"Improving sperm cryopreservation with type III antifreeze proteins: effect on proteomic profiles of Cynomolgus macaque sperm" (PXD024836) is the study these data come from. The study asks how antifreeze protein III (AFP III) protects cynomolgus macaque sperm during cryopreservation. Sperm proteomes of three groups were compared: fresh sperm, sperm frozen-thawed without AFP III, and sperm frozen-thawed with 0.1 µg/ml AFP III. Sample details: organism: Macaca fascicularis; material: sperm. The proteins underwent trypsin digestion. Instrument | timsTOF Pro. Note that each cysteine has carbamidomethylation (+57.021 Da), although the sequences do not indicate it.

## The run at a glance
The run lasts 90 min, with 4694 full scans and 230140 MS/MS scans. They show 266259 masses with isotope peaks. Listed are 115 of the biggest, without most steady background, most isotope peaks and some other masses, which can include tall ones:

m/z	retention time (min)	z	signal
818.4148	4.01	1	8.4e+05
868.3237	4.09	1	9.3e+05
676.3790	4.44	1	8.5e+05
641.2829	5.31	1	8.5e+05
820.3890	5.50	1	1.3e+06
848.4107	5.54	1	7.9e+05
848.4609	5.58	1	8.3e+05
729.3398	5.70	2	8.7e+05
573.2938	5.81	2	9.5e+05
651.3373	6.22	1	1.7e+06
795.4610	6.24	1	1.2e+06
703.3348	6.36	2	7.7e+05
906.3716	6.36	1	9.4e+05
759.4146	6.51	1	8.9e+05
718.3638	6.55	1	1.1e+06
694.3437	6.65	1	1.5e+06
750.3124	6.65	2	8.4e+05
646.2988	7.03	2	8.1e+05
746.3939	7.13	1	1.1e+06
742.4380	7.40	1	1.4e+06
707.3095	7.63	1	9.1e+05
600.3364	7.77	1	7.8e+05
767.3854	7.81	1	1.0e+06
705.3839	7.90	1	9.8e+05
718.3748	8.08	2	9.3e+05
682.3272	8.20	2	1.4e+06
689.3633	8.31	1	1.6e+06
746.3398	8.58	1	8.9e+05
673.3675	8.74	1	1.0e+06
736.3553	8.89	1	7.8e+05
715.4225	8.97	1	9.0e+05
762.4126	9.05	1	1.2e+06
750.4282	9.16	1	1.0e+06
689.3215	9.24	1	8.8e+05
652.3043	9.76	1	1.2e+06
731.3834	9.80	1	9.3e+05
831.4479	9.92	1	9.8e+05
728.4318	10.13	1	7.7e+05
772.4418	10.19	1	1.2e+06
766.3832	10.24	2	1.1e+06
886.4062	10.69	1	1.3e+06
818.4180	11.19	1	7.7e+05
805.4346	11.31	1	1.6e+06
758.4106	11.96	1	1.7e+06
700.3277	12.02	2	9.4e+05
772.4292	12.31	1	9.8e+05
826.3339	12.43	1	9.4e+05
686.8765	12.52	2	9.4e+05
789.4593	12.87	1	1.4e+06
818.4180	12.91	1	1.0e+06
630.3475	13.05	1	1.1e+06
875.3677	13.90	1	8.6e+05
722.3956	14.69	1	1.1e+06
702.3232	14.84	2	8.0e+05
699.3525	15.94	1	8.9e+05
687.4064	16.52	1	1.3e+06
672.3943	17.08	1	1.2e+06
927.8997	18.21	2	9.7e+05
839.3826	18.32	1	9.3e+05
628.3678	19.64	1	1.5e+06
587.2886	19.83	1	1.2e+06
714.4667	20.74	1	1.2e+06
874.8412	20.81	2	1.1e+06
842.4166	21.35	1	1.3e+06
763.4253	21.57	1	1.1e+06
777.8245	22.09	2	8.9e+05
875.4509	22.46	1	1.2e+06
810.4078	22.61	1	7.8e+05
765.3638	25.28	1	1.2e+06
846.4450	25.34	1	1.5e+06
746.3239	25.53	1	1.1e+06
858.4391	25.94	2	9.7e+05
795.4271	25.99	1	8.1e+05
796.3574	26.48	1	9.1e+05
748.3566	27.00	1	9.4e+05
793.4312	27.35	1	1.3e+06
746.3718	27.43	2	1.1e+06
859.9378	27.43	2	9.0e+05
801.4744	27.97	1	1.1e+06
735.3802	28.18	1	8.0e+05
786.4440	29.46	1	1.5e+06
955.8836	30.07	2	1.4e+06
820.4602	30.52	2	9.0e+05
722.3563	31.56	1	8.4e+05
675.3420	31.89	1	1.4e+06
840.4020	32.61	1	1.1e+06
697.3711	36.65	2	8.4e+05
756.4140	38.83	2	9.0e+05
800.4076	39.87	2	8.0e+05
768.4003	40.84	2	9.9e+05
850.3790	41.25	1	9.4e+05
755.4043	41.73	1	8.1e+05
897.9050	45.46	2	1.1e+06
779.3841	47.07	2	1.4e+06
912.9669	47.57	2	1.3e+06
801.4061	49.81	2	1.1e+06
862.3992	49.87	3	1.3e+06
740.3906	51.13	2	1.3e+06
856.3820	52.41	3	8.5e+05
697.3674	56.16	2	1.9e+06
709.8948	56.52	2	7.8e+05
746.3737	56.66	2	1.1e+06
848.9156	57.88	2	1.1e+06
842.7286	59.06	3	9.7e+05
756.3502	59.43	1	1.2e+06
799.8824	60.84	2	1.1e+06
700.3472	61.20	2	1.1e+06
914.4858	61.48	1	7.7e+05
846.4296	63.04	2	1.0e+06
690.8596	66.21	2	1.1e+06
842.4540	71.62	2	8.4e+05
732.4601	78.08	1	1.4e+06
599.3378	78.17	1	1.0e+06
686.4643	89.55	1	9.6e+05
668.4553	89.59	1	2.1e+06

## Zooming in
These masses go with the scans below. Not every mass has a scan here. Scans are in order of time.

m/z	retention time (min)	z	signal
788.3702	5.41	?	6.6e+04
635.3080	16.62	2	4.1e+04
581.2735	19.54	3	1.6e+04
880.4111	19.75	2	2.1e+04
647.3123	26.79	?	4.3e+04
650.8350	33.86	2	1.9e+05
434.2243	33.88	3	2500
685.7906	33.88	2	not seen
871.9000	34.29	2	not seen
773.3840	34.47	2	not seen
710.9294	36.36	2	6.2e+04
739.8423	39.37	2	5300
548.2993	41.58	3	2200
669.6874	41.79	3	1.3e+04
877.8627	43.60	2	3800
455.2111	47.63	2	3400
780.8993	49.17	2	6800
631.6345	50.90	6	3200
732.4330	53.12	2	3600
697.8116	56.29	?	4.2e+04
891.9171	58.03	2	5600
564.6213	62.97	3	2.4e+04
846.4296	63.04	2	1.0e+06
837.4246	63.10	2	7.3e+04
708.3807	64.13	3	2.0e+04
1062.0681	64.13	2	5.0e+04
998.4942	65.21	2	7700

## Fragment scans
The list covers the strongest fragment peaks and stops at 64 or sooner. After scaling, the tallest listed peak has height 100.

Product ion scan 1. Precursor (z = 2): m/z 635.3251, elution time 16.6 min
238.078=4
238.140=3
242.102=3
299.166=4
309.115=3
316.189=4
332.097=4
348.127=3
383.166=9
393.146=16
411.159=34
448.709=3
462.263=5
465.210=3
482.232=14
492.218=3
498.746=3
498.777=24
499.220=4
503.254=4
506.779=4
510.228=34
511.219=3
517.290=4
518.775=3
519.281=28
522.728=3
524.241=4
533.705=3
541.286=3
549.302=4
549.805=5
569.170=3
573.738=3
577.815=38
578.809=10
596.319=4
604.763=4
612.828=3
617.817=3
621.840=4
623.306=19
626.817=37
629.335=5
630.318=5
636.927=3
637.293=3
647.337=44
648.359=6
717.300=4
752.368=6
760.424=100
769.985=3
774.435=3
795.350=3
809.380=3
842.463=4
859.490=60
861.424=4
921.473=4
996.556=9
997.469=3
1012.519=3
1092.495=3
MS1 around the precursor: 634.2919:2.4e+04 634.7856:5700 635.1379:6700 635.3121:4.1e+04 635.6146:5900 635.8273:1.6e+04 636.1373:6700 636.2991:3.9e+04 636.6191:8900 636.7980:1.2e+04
Proposed peptides:
#1 DGTHVLQGLSSR	almost certain
Assignments: 760.42: y7 | 859.49: y8 | 647.34: y6 | 577.82: y11++ | 626.82: precursor-NH3++ | 510.23: b5 | 411.16: b4 | 519.28: y5 | 498.78: y9++ | 623.31: b6 | 393.15: b4-H2O | 482.23: a5 | 383.17: a4 | 996.56: y9 | 630.32: y6-NH3 | 462.26: y4 | 629.34: y6-H2O | 549.81: y10++ isotope | 549.30: y10++ | 842.46: y8-NH3 | 299.17: LQG internal | 921.47: b9 | 492.22: b5-H2O

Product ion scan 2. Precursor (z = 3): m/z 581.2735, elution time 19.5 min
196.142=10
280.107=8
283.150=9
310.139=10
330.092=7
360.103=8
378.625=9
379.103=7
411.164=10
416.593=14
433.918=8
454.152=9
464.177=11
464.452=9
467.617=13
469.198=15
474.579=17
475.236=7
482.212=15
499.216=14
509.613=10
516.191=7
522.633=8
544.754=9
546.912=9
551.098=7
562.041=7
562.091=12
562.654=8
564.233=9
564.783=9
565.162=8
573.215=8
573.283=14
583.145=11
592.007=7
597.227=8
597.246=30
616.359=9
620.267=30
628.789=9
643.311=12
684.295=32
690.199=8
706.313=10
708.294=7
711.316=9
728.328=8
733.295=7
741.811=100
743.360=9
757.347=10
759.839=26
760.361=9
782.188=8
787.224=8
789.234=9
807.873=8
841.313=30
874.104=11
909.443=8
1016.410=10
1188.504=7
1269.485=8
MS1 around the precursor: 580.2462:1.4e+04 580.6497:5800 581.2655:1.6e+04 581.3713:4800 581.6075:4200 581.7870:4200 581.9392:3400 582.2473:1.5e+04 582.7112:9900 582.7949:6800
Proposed peptides:
#1 QIEED(-h2o)EDREIQDIK	less likely
#2 QIE(-h2o)EDEDREIQDIK	less likely
#3 QIEE(-h2o)DEDREIQDIK	less likely
Localization is not certain.
Assignments (best match): 741.81: b12++ | 684.30: b11++ | 620.27: b10++ | 597.25: b5 | 841.31: b7 | 482.21: b4-H2O | 573.28: y9++ | 499.22: b8++ | 564.78: y9-NH3++ | 616.36: y5 | 708.29: b6-H2O | 733.30: b12-NH3++

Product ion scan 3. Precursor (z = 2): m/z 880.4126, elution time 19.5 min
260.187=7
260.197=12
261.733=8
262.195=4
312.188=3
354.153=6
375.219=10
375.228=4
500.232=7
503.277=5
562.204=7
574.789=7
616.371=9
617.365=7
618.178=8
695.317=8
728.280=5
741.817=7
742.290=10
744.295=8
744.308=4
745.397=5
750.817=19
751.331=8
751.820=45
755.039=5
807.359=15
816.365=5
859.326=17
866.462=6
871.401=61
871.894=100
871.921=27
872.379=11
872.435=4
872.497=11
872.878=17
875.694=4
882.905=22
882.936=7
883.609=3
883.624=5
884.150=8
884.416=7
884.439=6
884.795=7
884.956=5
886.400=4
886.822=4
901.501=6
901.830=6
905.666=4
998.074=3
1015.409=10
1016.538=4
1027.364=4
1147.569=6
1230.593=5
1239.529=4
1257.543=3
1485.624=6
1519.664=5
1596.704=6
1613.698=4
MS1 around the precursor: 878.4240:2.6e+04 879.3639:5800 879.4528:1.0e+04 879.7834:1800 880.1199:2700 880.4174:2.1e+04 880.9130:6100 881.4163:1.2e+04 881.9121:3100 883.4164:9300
Proposed peptides:
#1 QIEEDEDREIQDIK	almost certain
Assignments: 871.40: precursor-H2O++ | 871.92: precursor-NH3++ | 750.82: b12++ | 859.33: b7 | 807.36: b13++ | 260.20: y2 | 1015.41: b8 | 616.37: y5 | 695.32: y11++ | 751.33: y12-NH3++ | 741.82: b12-H2O++ | 500.23: b4 | 1596.70: b13-NH3 | 901.50: y7 | 745.40: y6 | 503.28: y4 | 1613.70: b13 | 375.23: y3 | 744.31: b6 | 1016.54: y8 | 1239.53: b10-H2O | 1257.54: b10

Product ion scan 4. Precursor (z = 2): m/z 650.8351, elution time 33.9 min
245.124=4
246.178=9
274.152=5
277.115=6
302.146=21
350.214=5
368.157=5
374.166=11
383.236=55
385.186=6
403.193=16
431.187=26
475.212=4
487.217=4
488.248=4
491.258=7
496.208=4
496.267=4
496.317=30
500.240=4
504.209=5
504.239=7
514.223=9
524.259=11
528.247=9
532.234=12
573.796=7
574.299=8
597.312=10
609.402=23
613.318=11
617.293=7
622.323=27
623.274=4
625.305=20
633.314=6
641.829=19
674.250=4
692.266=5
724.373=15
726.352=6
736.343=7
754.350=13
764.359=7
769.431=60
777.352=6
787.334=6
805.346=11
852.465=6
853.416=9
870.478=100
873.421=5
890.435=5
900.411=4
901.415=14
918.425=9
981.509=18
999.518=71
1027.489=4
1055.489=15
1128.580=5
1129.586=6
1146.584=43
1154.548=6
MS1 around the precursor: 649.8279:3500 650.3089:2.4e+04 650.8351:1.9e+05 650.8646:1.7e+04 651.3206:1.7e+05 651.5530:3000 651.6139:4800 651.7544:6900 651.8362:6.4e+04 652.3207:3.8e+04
Proposed peptides:
#1 GPFETCLLHVK	almost certain
Assignments: 870.48: y7 | 999.52: y8 | 769.43: y6 | 383.24: y3 | 1146.58: y9 | 496.32: y4 | 622.32: y10++ | 431.19: b4 | 609.40: y5 | 302.15: b3 | 641.83: precursor-H2O++ | 981.51: y8-H2O | 403.19: a4 | 1055.49: b9 | 532.23: b5 | 374.17: PFE internal | 524.26: CLLH internal | 613.32: y10-H2O++ | 805.35: b7 | 246.18: y2 | 918.43: b8 | 514.22: b5-H2O | 528.25: b9++ | 574.30: y9++ isotope | 573.80: y9++ | 504.24: a5 | 491.26: y8-H2O++ | 777.35: a7 | 787.33: b7-H2O | 277.12: FE internal | 852.47: y7-H2O | 1129.59: y9-H2O isotope | 1154.55: b10 | 1128.58: y9-H2O | 350.21: LHV internal | 890.44: a8 | 274.15: a3 | 692.27: b6 | 504.21: ETCL internal | 488.25: TCLL internal | 475.21: PFET internal | 1027.49: a9 | 674.25: b6-H2O | 900.41: b8-H2O | 245.12: PF internal

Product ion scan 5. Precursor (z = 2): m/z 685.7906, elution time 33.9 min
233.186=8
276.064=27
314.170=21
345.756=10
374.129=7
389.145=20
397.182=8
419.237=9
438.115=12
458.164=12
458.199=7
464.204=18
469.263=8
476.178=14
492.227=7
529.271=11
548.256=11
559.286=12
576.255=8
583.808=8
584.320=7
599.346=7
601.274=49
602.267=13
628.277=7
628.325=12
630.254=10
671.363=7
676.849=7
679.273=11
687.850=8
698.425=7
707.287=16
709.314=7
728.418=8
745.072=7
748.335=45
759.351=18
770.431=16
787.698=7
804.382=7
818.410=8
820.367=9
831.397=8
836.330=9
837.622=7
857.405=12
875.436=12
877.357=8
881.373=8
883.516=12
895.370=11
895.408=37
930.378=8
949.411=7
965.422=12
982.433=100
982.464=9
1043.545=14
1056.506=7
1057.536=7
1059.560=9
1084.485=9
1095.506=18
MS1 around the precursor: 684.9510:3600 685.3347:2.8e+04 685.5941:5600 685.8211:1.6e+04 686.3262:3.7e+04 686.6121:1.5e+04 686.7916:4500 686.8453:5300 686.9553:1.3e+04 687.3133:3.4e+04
Proposed peptides:
#1 DCISFFHGMEK	almost certain
Assignments: 982.43: y8 | 601.27: y5 | 748.34: y6 | 895.41: y7 | 276.06: b2 | 389.15: b3 | 464.20: y4 | 1095.51: y9 | 476.18: b4 | 458.16: b4-H2O | 965.42: y8-NH3 | 548.26: y9++ | 628.28: y10++

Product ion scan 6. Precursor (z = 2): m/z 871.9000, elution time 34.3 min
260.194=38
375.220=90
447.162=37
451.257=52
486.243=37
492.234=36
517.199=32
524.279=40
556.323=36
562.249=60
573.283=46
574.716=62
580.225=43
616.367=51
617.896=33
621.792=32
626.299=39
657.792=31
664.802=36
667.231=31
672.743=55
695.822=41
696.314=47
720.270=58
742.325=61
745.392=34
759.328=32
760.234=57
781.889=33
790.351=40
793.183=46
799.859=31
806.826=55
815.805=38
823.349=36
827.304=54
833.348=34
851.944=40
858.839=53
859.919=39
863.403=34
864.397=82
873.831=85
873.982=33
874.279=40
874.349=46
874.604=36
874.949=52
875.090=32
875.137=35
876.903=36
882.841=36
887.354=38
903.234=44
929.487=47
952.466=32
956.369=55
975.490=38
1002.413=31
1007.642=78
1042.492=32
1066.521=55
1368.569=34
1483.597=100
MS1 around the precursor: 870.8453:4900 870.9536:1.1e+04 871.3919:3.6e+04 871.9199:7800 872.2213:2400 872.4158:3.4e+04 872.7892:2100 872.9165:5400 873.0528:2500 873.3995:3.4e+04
Compared with scan 3, this peptide measures about 17.03 Da lighter. Shared peaks include scan 3's y2, y3, y5 and y6.
Proposed peptides:
#1 (pyro)-QIEEDEDREIQDIK	highly likely
Assignments: 1483.60: b12 | 375.22: y3 | 742.33: b12++ | 451.26: y7++ | 616.37: y5 | 573.28: y9++ | 580.23: b5-H2O | 790.35: b13-NH3++ | 260.19: y2 | 486.24: y4-NH3 | 745.39: y6 | 863.40: precursor-NH3++ | 1368.57: b11 | 621.79: y10-H2O++

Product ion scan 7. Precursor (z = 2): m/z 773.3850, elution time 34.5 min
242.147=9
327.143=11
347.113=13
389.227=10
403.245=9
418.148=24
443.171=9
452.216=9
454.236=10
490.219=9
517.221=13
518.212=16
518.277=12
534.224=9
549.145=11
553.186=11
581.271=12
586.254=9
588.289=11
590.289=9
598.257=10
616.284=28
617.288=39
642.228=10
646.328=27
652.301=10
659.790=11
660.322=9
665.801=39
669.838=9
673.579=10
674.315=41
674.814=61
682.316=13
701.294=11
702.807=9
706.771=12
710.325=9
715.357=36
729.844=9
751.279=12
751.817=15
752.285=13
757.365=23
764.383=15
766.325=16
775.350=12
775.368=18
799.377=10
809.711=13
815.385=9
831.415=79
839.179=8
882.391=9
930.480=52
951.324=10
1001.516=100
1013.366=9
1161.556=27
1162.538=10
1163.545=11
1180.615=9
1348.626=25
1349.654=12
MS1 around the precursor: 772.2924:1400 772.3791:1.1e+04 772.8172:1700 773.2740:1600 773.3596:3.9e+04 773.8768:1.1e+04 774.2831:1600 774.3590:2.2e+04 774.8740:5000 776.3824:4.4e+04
Proposed peptides:
#1 VVWCAVGQQELEK	almost certain
Assignments: 1001.52: y9 | 831.42: y7 | 674.81: y11++ isotope | 930.48: y8 | 674.32: y11++ | 665.80: y11-NH3++ | 715.36: b6 | 616.28: b5 | 646.33: y5 | 1161.56: y10 | 418.15: WCA internal | 757.37: y6-NH3 | 764.38: precursor-H2O++ | 517.22: VWCA internal | 347.11: WC internal | 518.28: y4 | 581.27: y10++ | 588.29: a5

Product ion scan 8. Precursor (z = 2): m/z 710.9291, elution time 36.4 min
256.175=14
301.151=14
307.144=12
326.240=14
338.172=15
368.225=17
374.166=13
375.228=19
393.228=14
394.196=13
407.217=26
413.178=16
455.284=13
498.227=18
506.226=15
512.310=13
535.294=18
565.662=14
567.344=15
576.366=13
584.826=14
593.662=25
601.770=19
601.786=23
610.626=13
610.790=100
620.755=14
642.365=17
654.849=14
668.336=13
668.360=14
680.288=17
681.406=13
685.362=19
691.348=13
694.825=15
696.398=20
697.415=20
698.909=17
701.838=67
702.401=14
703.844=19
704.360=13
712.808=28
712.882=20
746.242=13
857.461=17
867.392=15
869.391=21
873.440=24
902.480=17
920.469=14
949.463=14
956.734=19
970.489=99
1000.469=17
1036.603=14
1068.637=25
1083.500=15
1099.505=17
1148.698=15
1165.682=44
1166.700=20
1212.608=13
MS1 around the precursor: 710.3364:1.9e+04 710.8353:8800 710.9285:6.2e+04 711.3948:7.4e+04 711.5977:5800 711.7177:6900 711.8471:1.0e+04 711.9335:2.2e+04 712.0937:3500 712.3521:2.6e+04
Proposed peptides:
#1 VRPELTLVQPLR	highly likely
Assignments: 1165.68: y10 | 1068.64: y9 | 696.40: b6 | 368.23: y3-NH3 | 567.34: b10++ | 256.18: b2 | 1036.60: b9

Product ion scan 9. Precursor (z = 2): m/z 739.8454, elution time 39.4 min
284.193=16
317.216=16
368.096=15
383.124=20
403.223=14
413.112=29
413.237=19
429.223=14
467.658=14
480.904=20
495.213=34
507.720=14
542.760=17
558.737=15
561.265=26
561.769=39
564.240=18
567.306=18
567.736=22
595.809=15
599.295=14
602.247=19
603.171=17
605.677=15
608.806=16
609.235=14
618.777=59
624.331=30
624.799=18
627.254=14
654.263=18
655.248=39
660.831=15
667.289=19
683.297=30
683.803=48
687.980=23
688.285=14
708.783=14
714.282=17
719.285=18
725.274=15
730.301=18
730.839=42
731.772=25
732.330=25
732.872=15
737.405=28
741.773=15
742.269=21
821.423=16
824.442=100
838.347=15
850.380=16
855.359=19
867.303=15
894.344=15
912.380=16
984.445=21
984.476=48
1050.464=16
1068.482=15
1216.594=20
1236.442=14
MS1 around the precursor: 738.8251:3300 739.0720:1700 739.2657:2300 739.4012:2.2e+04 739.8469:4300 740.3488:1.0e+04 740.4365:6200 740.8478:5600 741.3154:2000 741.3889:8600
Proposed peptides:
#1 IEDHCSLGSYGLK	almost certain
Assignments: 824.44: y8 | 618.78: y11++ | 683.80: y12++ isotope | 984.48: y9 | 730.84: precursor-H2O++ | 655.25: b5 | 495.21: b4 | 624.33: y6 | 683.30: y12++ | 737.41: y7 | 561.27: y10++ | 742.27: b6 | 855.36: b7 | 567.31: y5 | 714.28: a6 | 317.22: y3 | 912.38: b8

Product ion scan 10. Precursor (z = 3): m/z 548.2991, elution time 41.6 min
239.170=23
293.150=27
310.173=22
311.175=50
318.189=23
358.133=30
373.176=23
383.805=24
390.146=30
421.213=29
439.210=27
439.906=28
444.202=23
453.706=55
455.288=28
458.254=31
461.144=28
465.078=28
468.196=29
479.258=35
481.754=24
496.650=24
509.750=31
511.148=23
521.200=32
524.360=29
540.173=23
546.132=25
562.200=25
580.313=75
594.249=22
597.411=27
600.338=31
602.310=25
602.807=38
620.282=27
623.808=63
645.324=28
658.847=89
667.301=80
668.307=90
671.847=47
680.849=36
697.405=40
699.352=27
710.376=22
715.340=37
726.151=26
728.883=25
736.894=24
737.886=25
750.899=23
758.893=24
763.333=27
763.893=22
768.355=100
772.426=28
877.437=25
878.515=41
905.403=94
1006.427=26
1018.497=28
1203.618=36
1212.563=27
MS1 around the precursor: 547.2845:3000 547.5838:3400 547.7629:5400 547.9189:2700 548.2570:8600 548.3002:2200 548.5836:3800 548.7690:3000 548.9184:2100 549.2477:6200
Proposed peptides:
#1 VAIIGK(carb)IHTPMEYK	more likely than not
#2 (carb)-VAIIGKIHTPMEYK	less likely
Localization is not certain.
Assignments (best match): 768.36: y6 | 905.40: y7 | 658.85: b12-NH3++ | 667.30: y5 | 623.81: y10++ | 671.85: y11-NH3++ | 521.20: PMEY internal | 509.75: y8++ | 421.21: y3-H2O | 772.43: y13++ | 1018.50: y8 | 293.15: y2-NH3 | 439.21: y3 | 736.89: y12++ | 444.20: y7-H2O++ | 310.17: y2 | 763.89: y13-NH3++

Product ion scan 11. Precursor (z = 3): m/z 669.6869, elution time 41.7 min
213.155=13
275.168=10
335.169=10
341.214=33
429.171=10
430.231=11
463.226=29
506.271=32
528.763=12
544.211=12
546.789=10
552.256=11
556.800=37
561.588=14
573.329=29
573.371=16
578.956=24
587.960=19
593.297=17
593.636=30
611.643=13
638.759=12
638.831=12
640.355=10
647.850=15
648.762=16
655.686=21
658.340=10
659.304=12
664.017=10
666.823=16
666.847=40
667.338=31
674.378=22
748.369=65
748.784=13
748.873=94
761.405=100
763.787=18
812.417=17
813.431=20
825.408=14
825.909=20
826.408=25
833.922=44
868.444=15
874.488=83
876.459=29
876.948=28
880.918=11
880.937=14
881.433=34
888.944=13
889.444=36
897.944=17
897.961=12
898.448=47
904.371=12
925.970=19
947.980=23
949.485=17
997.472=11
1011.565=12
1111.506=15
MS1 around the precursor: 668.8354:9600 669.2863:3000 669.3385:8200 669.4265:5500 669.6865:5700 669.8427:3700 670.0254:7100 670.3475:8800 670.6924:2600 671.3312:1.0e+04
Proposed peptides:
#1 IVQK(carb)YGYTHLSTGDLLR	highly likely
Assignments: 761.41: y7 | 748.87: y13++ isotope | 874.49: y8 | 748.37: y13++ | 833.92: y14++ | 666.85: y12++ | 556.80: y10++ | 889.44: y15-NH3++ | 341.21: b3 | 506.27: y9++ | 667.34: b11++ | 463.23: QK(carb)Y internal | 573.33: y5 | 826.41: y14-NH3++ 2nd isotope | 674.38: y6 | 825.91: y14-NH3++ isotope | 825.41: y14-NH3++ | 888.94: y15-H2O++ | 213.16: b2 | 1011.57: y9 | 897.96: y15++ | 664.02: precursor-NH3+++ | 658.34: b11-H2O++

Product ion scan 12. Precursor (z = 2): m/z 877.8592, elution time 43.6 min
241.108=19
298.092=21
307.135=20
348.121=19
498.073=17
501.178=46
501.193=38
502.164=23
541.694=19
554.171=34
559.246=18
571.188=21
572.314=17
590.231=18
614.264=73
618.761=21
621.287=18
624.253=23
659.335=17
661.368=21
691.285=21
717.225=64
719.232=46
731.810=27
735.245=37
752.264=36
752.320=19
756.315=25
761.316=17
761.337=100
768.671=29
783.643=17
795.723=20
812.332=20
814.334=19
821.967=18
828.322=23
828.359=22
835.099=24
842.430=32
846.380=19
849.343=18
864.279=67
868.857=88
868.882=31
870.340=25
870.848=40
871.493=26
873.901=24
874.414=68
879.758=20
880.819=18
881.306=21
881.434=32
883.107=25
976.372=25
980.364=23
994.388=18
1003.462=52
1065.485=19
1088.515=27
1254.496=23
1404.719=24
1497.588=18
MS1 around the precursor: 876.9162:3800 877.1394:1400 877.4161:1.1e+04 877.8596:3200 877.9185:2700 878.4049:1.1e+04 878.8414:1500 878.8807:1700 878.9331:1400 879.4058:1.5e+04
Proposed peptides:
#1 QEEDSYEIFICHAN	highly likely
Assignments: 761.34: y6 | 868.86: precursor-H2O++ | 614.26: y5 | 874.41: y7 | 864.28: b7-NH3 | 1003.46: y8 | 501.18: y4 | 735.25: b6-NH3 | 752.26: b6 | 976.37: b8-H2O | 881.31: b7 | 571.19: b5-H2O | 618.76: y10-NH3++ | 994.39: b8

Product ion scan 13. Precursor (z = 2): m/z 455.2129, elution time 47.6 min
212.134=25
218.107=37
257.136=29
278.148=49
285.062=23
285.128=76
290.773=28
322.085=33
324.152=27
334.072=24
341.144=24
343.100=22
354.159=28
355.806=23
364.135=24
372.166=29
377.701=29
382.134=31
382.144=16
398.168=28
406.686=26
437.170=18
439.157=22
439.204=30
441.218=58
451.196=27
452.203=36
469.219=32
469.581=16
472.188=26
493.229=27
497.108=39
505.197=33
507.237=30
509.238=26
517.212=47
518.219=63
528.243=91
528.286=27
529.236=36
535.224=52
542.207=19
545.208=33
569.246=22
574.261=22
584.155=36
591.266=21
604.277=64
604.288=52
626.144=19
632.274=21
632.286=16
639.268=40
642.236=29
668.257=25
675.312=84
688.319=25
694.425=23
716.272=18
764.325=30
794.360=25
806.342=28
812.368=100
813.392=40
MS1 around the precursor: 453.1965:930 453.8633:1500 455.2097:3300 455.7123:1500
Proposed peptides:
#1 PHFSYMK	almost certain
Assignments: 812.37: y6 | 528.24: y4 | 675.31: y5 | 441.22: y3 | 535.22: HFSY internal | 278.15: y2 | 469.22: b4 | 372.17: HFS internal | 398.17: y6-NH3++ | 406.69: y6++ | 794.36: y6-H2O | 632.29: b5

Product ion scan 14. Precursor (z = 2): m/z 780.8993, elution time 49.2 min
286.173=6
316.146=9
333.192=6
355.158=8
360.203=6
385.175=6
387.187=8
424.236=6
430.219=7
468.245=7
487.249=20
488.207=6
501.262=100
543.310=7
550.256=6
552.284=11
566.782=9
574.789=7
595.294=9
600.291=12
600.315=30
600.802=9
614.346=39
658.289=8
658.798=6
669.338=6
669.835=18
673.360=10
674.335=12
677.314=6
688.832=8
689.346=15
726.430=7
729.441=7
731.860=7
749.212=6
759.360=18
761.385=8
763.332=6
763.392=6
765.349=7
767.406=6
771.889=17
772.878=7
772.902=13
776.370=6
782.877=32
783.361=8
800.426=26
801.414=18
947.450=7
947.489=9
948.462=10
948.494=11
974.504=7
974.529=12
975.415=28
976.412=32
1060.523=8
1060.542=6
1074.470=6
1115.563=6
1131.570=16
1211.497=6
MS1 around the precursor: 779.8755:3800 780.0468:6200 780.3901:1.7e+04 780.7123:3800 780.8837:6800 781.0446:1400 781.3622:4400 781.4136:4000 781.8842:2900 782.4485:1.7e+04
Proposed peptides:
#1 LATSGPSFWLPQEK	almost certain
Assignments: 501.26: y4 | 614.35: y5 | 800.43: y6 | 771.89: precursor-H2O++ | 1131.57: y9 | 947.49: y7 | 761.39: b8 | 355.16: PQE internal | 688.83: y12++ | 387.19: y3-NH3 | 947.45: b9 | 430.22: b5 | 1060.54: b10 | 286.17: b3

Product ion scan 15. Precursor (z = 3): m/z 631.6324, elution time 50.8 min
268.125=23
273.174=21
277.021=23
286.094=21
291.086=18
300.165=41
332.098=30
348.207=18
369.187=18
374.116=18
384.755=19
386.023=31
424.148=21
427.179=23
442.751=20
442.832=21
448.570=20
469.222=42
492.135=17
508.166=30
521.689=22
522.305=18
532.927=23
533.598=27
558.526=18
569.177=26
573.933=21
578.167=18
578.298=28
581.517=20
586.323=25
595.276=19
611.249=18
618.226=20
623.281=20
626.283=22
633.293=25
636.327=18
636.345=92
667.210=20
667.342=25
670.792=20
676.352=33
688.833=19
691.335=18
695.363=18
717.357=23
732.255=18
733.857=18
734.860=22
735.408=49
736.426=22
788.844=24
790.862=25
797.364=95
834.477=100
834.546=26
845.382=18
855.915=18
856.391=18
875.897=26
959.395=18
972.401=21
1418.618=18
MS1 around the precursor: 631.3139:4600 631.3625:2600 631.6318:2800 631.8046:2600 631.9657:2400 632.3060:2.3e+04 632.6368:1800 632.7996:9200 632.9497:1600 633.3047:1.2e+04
Proposed peptides:
#1 WLSDECT(-h2o)NAVVNFLSR	less likely
#2 WLSD(-h2o)ECTNAVVNFLSR	less likely
#3 WLS(-h2o)DECTNAVVNFLSR	less likely
#4 WLSDE(-h2o)CTNAVVNFLSR	less likely
Localization is not certain.
Assignments (best match): 834.48: y7 | 797.36: y14++ | 636.35: y5 | 735.41: y6 | 300.17: b2 | 788.84: y14-NH3++ | 845.38: y15-NH3++ | 369.19: b3-H2O | 522.31: y4 | 492.14: SDEC internal

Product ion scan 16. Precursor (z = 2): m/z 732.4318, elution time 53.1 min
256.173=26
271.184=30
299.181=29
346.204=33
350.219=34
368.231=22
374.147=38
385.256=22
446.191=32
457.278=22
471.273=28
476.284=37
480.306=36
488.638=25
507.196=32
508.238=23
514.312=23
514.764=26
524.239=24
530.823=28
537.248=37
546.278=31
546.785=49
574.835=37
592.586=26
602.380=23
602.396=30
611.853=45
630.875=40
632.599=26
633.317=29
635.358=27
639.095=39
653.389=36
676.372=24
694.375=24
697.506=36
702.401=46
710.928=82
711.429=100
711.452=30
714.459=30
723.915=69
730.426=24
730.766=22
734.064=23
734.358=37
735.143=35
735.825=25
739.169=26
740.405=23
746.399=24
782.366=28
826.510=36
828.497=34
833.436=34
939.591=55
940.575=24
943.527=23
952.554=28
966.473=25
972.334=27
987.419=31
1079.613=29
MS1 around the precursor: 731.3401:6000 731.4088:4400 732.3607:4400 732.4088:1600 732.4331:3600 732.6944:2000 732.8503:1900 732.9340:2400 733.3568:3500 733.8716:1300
Proposed peptides: no peptide assigned

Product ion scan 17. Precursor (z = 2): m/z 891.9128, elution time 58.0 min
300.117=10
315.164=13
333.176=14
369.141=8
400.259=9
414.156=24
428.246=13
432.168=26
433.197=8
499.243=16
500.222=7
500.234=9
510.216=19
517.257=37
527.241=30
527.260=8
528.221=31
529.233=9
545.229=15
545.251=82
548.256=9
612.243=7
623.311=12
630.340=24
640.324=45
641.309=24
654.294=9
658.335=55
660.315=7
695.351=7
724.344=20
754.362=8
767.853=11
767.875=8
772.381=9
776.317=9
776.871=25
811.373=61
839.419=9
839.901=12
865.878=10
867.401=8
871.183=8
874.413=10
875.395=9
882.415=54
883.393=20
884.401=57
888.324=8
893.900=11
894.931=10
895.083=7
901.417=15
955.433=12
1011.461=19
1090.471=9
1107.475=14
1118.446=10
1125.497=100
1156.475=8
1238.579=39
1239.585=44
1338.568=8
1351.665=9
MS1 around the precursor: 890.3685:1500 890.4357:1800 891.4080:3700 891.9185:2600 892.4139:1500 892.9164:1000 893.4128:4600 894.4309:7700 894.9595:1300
Proposed peptides:
#1 ETSNLINEASDYLEGK	almost certain
Assignments: 1125.50: y10 | 545.25: b5 | 811.37: y7 | 884.40: b8-NH3 | 658.34: b6 | 882.42: y8 | 640.32: b6-H2O | 1239.59: y11 isotope | 1238.58: y11 | 517.26: a5 | 528.22: b5-NH3 | 527.24: b5-H2O | 432.17: b4 | 776.87: y14++ | 641.31: b6-NH3 | 414.16: b4-H2O | 630.34: a6 | 883.39: precursor-NH3++ | 724.34: y6 | 1011.46: y9 | 901.42: b8 | 1107.48: y10-H2O | 333.18: y3 | 315.16: y3-H2O | 428.25: y4-H2O | 955.43: b9-NH3 | 300.12: b3-H2O | 772.38: b7 | 1351.67: y12 | 433.20: y8-NH3++ | 754.36: b7-H2O | 767.88: y14-H2O++

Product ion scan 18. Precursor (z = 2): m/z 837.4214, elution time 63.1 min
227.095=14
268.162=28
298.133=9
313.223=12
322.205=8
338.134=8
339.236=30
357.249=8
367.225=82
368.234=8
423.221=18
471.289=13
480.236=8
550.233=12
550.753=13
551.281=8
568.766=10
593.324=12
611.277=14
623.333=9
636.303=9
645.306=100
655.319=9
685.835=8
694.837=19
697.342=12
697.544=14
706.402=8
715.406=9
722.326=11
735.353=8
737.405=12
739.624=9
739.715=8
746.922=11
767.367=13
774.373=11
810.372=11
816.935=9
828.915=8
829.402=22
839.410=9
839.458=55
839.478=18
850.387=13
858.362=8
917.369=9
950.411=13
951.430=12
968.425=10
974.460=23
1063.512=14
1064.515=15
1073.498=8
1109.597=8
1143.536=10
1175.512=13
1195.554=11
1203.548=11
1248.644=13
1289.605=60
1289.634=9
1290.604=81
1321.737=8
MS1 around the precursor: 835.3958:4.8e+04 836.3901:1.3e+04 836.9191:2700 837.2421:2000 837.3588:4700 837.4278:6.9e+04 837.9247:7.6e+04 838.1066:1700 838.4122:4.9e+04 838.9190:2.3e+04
Proposed peptides:
#1 ALTVPELT(-h2o)QQMFDAK	less likely
Assignments: 645.31: y11++ | 367.23: b4-H2O | 1290.60: y11 isotope | 1289.61: y11 | 268.16: b3-H2O | 694.84: y12++ | 423.22: PELT(-h2o) internal | 1064.52: y9 isotope | 1063.51: y9 | 611.28: y5 | 1175.51: y10-NH3 | 593.32: b6-H2O | 636.30: y11-H2O++ | 685.84: y12-H2O++ | 828.92: precursor-NH3++ | 480.24: y4 | 706.40: b7-H2O

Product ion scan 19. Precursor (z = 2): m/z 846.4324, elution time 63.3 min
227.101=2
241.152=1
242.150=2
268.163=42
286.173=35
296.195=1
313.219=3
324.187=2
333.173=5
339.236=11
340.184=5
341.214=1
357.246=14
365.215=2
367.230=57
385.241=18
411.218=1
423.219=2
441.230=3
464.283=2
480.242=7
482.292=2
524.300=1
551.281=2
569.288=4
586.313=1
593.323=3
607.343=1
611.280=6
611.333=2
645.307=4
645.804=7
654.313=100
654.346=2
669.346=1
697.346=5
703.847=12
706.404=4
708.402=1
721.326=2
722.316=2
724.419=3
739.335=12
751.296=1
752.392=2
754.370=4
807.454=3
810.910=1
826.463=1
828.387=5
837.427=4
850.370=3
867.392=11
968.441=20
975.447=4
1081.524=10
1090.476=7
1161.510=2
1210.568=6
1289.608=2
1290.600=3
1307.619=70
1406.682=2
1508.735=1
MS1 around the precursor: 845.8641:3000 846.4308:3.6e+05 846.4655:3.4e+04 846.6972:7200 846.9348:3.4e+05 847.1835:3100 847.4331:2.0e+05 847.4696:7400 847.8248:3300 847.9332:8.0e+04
Proposed peptides:
#1 ALTVPELTQQMFDAK	almost certain
Assignments: 654.31: y11++ | 1307.62: y11 | 367.23: b4-H2O | 268.16: b3-H2O | 286.17: b3 | 968.44: y8 | 385.24: b4 | 357.25: a4 | 703.85: y12++ | 739.34: y6 | 867.39: y7 | 1081.52: y9 | 480.24: y4 | 645.80: y11-NH3++ | 611.28: y5 | 1210.57: y10 | 697.35: PELTQQ internal | 340.18: PEL internal | 333.17: y3 | 837.43: precursor-H2O++ | 645.31: y11-H2O++ | 569.29: PELTQ internal | 706.40: b7-H2O | 754.37: y13++ | 724.42: b7 | 807.45: b8-H2O | 1290.60: y11-NH3 | 441.23: PELT internal | 850.37: y7-NH3 | 593.32: b6-H2O | 1406.68: y12 | 227.10: PE internal | 464.28: b5-H2O | 1289.61: y11-H2O | 722.32: y6-NH3 | 611.33: b6 | 482.29: b5 | 721.33: y6-H2O | 810.91: y14++

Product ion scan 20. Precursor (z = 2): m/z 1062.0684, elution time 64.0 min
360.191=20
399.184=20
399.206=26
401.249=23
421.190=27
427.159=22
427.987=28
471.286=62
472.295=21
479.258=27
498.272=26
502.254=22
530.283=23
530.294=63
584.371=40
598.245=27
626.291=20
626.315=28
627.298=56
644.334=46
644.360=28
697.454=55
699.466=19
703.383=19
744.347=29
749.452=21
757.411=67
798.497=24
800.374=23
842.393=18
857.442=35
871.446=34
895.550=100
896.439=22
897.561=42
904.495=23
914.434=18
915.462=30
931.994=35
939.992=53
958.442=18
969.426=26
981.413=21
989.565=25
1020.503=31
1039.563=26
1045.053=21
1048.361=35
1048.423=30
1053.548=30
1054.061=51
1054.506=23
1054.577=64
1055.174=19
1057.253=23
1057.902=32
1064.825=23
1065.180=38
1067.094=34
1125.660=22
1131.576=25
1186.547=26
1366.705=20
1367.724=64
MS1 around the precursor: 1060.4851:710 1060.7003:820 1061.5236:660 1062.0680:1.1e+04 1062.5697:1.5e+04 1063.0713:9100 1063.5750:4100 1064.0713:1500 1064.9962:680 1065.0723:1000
Proposed peptides:
#1 FPALTNINENNPTLLNPIK	almost certain
Assignments: 895.55: y8 | 757.41: b7 | 530.29: b5 | 471.29: y4 | 627.30: b6-NH3 | 697.45: y6 | 939.99: y17++ | 644.33: b6 | 584.37: y5 | 871.45: b8 | 1053.55: precursor-NH3++ | 626.32: b6-H2O | 798.50: y7 | 904.50: y16++ | 1366.71: y12

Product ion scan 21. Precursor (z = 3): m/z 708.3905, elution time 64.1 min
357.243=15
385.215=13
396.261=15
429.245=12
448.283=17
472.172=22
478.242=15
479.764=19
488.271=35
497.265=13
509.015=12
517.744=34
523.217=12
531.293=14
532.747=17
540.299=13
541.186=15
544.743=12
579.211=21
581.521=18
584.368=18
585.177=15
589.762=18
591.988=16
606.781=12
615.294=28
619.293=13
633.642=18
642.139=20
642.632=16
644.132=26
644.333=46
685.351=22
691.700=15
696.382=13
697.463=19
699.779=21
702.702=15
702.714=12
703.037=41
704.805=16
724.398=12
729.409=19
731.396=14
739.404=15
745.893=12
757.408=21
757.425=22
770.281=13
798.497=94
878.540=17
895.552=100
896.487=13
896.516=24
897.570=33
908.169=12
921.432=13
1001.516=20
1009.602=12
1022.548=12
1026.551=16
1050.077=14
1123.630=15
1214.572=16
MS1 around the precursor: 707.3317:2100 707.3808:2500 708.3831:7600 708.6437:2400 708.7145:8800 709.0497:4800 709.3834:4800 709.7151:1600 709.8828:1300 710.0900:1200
Same neutral mass as scan 20, at another charge and at about the same time. Shared peaks include scan 20's b6, b7, y5, y6, y7 and y8.
Proposed peptides:
#1 FPALTNINENNPTLLNPIK	highly likely
Assignments: 895.55: y8 | 798.50: y7 | 644.33: b6 | 472.17: NENN internal | 757.43: b7 | 697.46: y6 | 584.37: y5 | 448.28: y8++ | 878.54: y8-NH3 | 1123.63: y10 | 357.24: y3 | 739.40: b7-H2O | 731.40: y13-H2O++ | 497.27: PALTN internal | 1009.60: y9 | 702.71: precursor-NH3+++ | 429.25: b4

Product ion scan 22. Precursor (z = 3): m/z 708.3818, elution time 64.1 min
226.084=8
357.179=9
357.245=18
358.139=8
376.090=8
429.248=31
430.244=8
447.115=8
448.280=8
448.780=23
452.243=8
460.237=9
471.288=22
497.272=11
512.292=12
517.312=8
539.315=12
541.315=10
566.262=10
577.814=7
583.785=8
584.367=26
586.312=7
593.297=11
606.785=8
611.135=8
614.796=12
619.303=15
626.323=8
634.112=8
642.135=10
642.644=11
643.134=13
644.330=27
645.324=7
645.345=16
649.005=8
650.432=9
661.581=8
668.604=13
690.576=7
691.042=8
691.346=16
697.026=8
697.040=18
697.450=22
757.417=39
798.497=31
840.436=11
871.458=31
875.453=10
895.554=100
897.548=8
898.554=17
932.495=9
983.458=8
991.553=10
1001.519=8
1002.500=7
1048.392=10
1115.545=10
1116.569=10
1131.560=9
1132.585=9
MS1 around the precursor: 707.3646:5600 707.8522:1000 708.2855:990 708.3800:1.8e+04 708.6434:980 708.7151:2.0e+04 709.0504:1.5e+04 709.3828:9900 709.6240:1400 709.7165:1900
Same neutral mass as scan 20, at another charge and at about the same time. The peaks in common include that scan's b6, b7, b8, y4, y5, y6, y7 and y8.
Proposed peptides:
#1 FPALTNINENNPTLLNPIK	almost certain
Assignments: 895.55: y8 | 757.42: b7 | 798.50: y7 | 429.25: b4 | 871.46: b8 | 644.33: b6 | 584.37: y5 | 697.45: y6 | 471.29: y4 | 357.25: y3 | 539.32: PTLLN internal | 448.28: y8++ | 626.32: b6-H2O

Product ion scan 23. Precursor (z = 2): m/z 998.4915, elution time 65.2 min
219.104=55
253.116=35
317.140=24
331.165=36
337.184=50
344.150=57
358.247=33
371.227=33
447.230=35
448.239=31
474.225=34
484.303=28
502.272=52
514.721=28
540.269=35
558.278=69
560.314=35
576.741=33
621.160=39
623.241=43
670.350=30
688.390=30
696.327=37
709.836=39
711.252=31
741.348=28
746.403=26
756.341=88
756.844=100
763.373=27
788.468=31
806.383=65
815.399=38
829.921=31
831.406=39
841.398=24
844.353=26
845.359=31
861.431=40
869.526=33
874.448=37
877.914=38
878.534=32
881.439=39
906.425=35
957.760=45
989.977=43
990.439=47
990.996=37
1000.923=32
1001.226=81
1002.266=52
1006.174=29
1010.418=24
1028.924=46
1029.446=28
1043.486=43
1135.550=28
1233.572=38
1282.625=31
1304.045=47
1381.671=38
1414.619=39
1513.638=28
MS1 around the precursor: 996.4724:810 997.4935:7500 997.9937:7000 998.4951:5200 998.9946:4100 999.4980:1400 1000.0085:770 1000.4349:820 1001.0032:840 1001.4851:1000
Proposed peptides:
#1 ALGSGATGVFTNSSWLWNK	almost certain
Assignments: 558.28: b7 | 989.98: precursor-NH3++ | 861.43: b10 | 815.40: y6-H2O | 1233.57: b14-NH3 | 1381.67: y11 | 877.91: y16++ | 560.31: y4 | 906.43: y17++ | 447.23: y3 | 540.27: b7-H2O | 1282.63: y10 | 1135.55: y9 | 746.40: y5

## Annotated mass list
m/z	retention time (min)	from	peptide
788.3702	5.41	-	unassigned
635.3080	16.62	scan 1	DGTHVLQGLSSR
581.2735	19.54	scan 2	QIEED(-h2o)EDREIQDIK (only a guess)
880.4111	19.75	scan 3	QIEEDEDREIQDIK
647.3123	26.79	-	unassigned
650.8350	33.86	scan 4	GPFETCLLHVK
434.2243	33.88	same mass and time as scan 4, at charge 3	GPFETCLLHVK
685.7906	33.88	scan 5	DCISFFHGMEK
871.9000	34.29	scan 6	(pyro)-QIEEDEDREIQDIK
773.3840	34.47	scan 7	VVWCAVGQQELEK
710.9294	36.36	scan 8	VRPELTLVQPLR
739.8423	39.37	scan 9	IEDHCSLGSYGLK
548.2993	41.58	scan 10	VAIIGK(carb)IHTPMEYK (site uncertain)
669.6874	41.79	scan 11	IVQK(carb)YGYTHLSTGDLLR
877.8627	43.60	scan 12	QEEDSYEIFICHAN
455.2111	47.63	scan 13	PHFSYMK
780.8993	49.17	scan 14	LATSGPSFWLPQEK
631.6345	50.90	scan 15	WLSDECT(-h2o)NAVVNFLSR (only a guess)
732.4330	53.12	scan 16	unassigned
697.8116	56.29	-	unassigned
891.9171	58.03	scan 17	ETSNLINEASDYLEGK
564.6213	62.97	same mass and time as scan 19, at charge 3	ALTVPELTQQMFDAK
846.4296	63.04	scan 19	ALTVPELTQQMFDAK
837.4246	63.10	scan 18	ALTVPELT(-h2o)QQMFDAK (only a guess)
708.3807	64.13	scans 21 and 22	FPALTNINENNPTLLNPIK
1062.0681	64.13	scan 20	FPALTNINENNPTLLNPIK
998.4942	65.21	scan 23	ALGSGATGVFTNSSWLWNK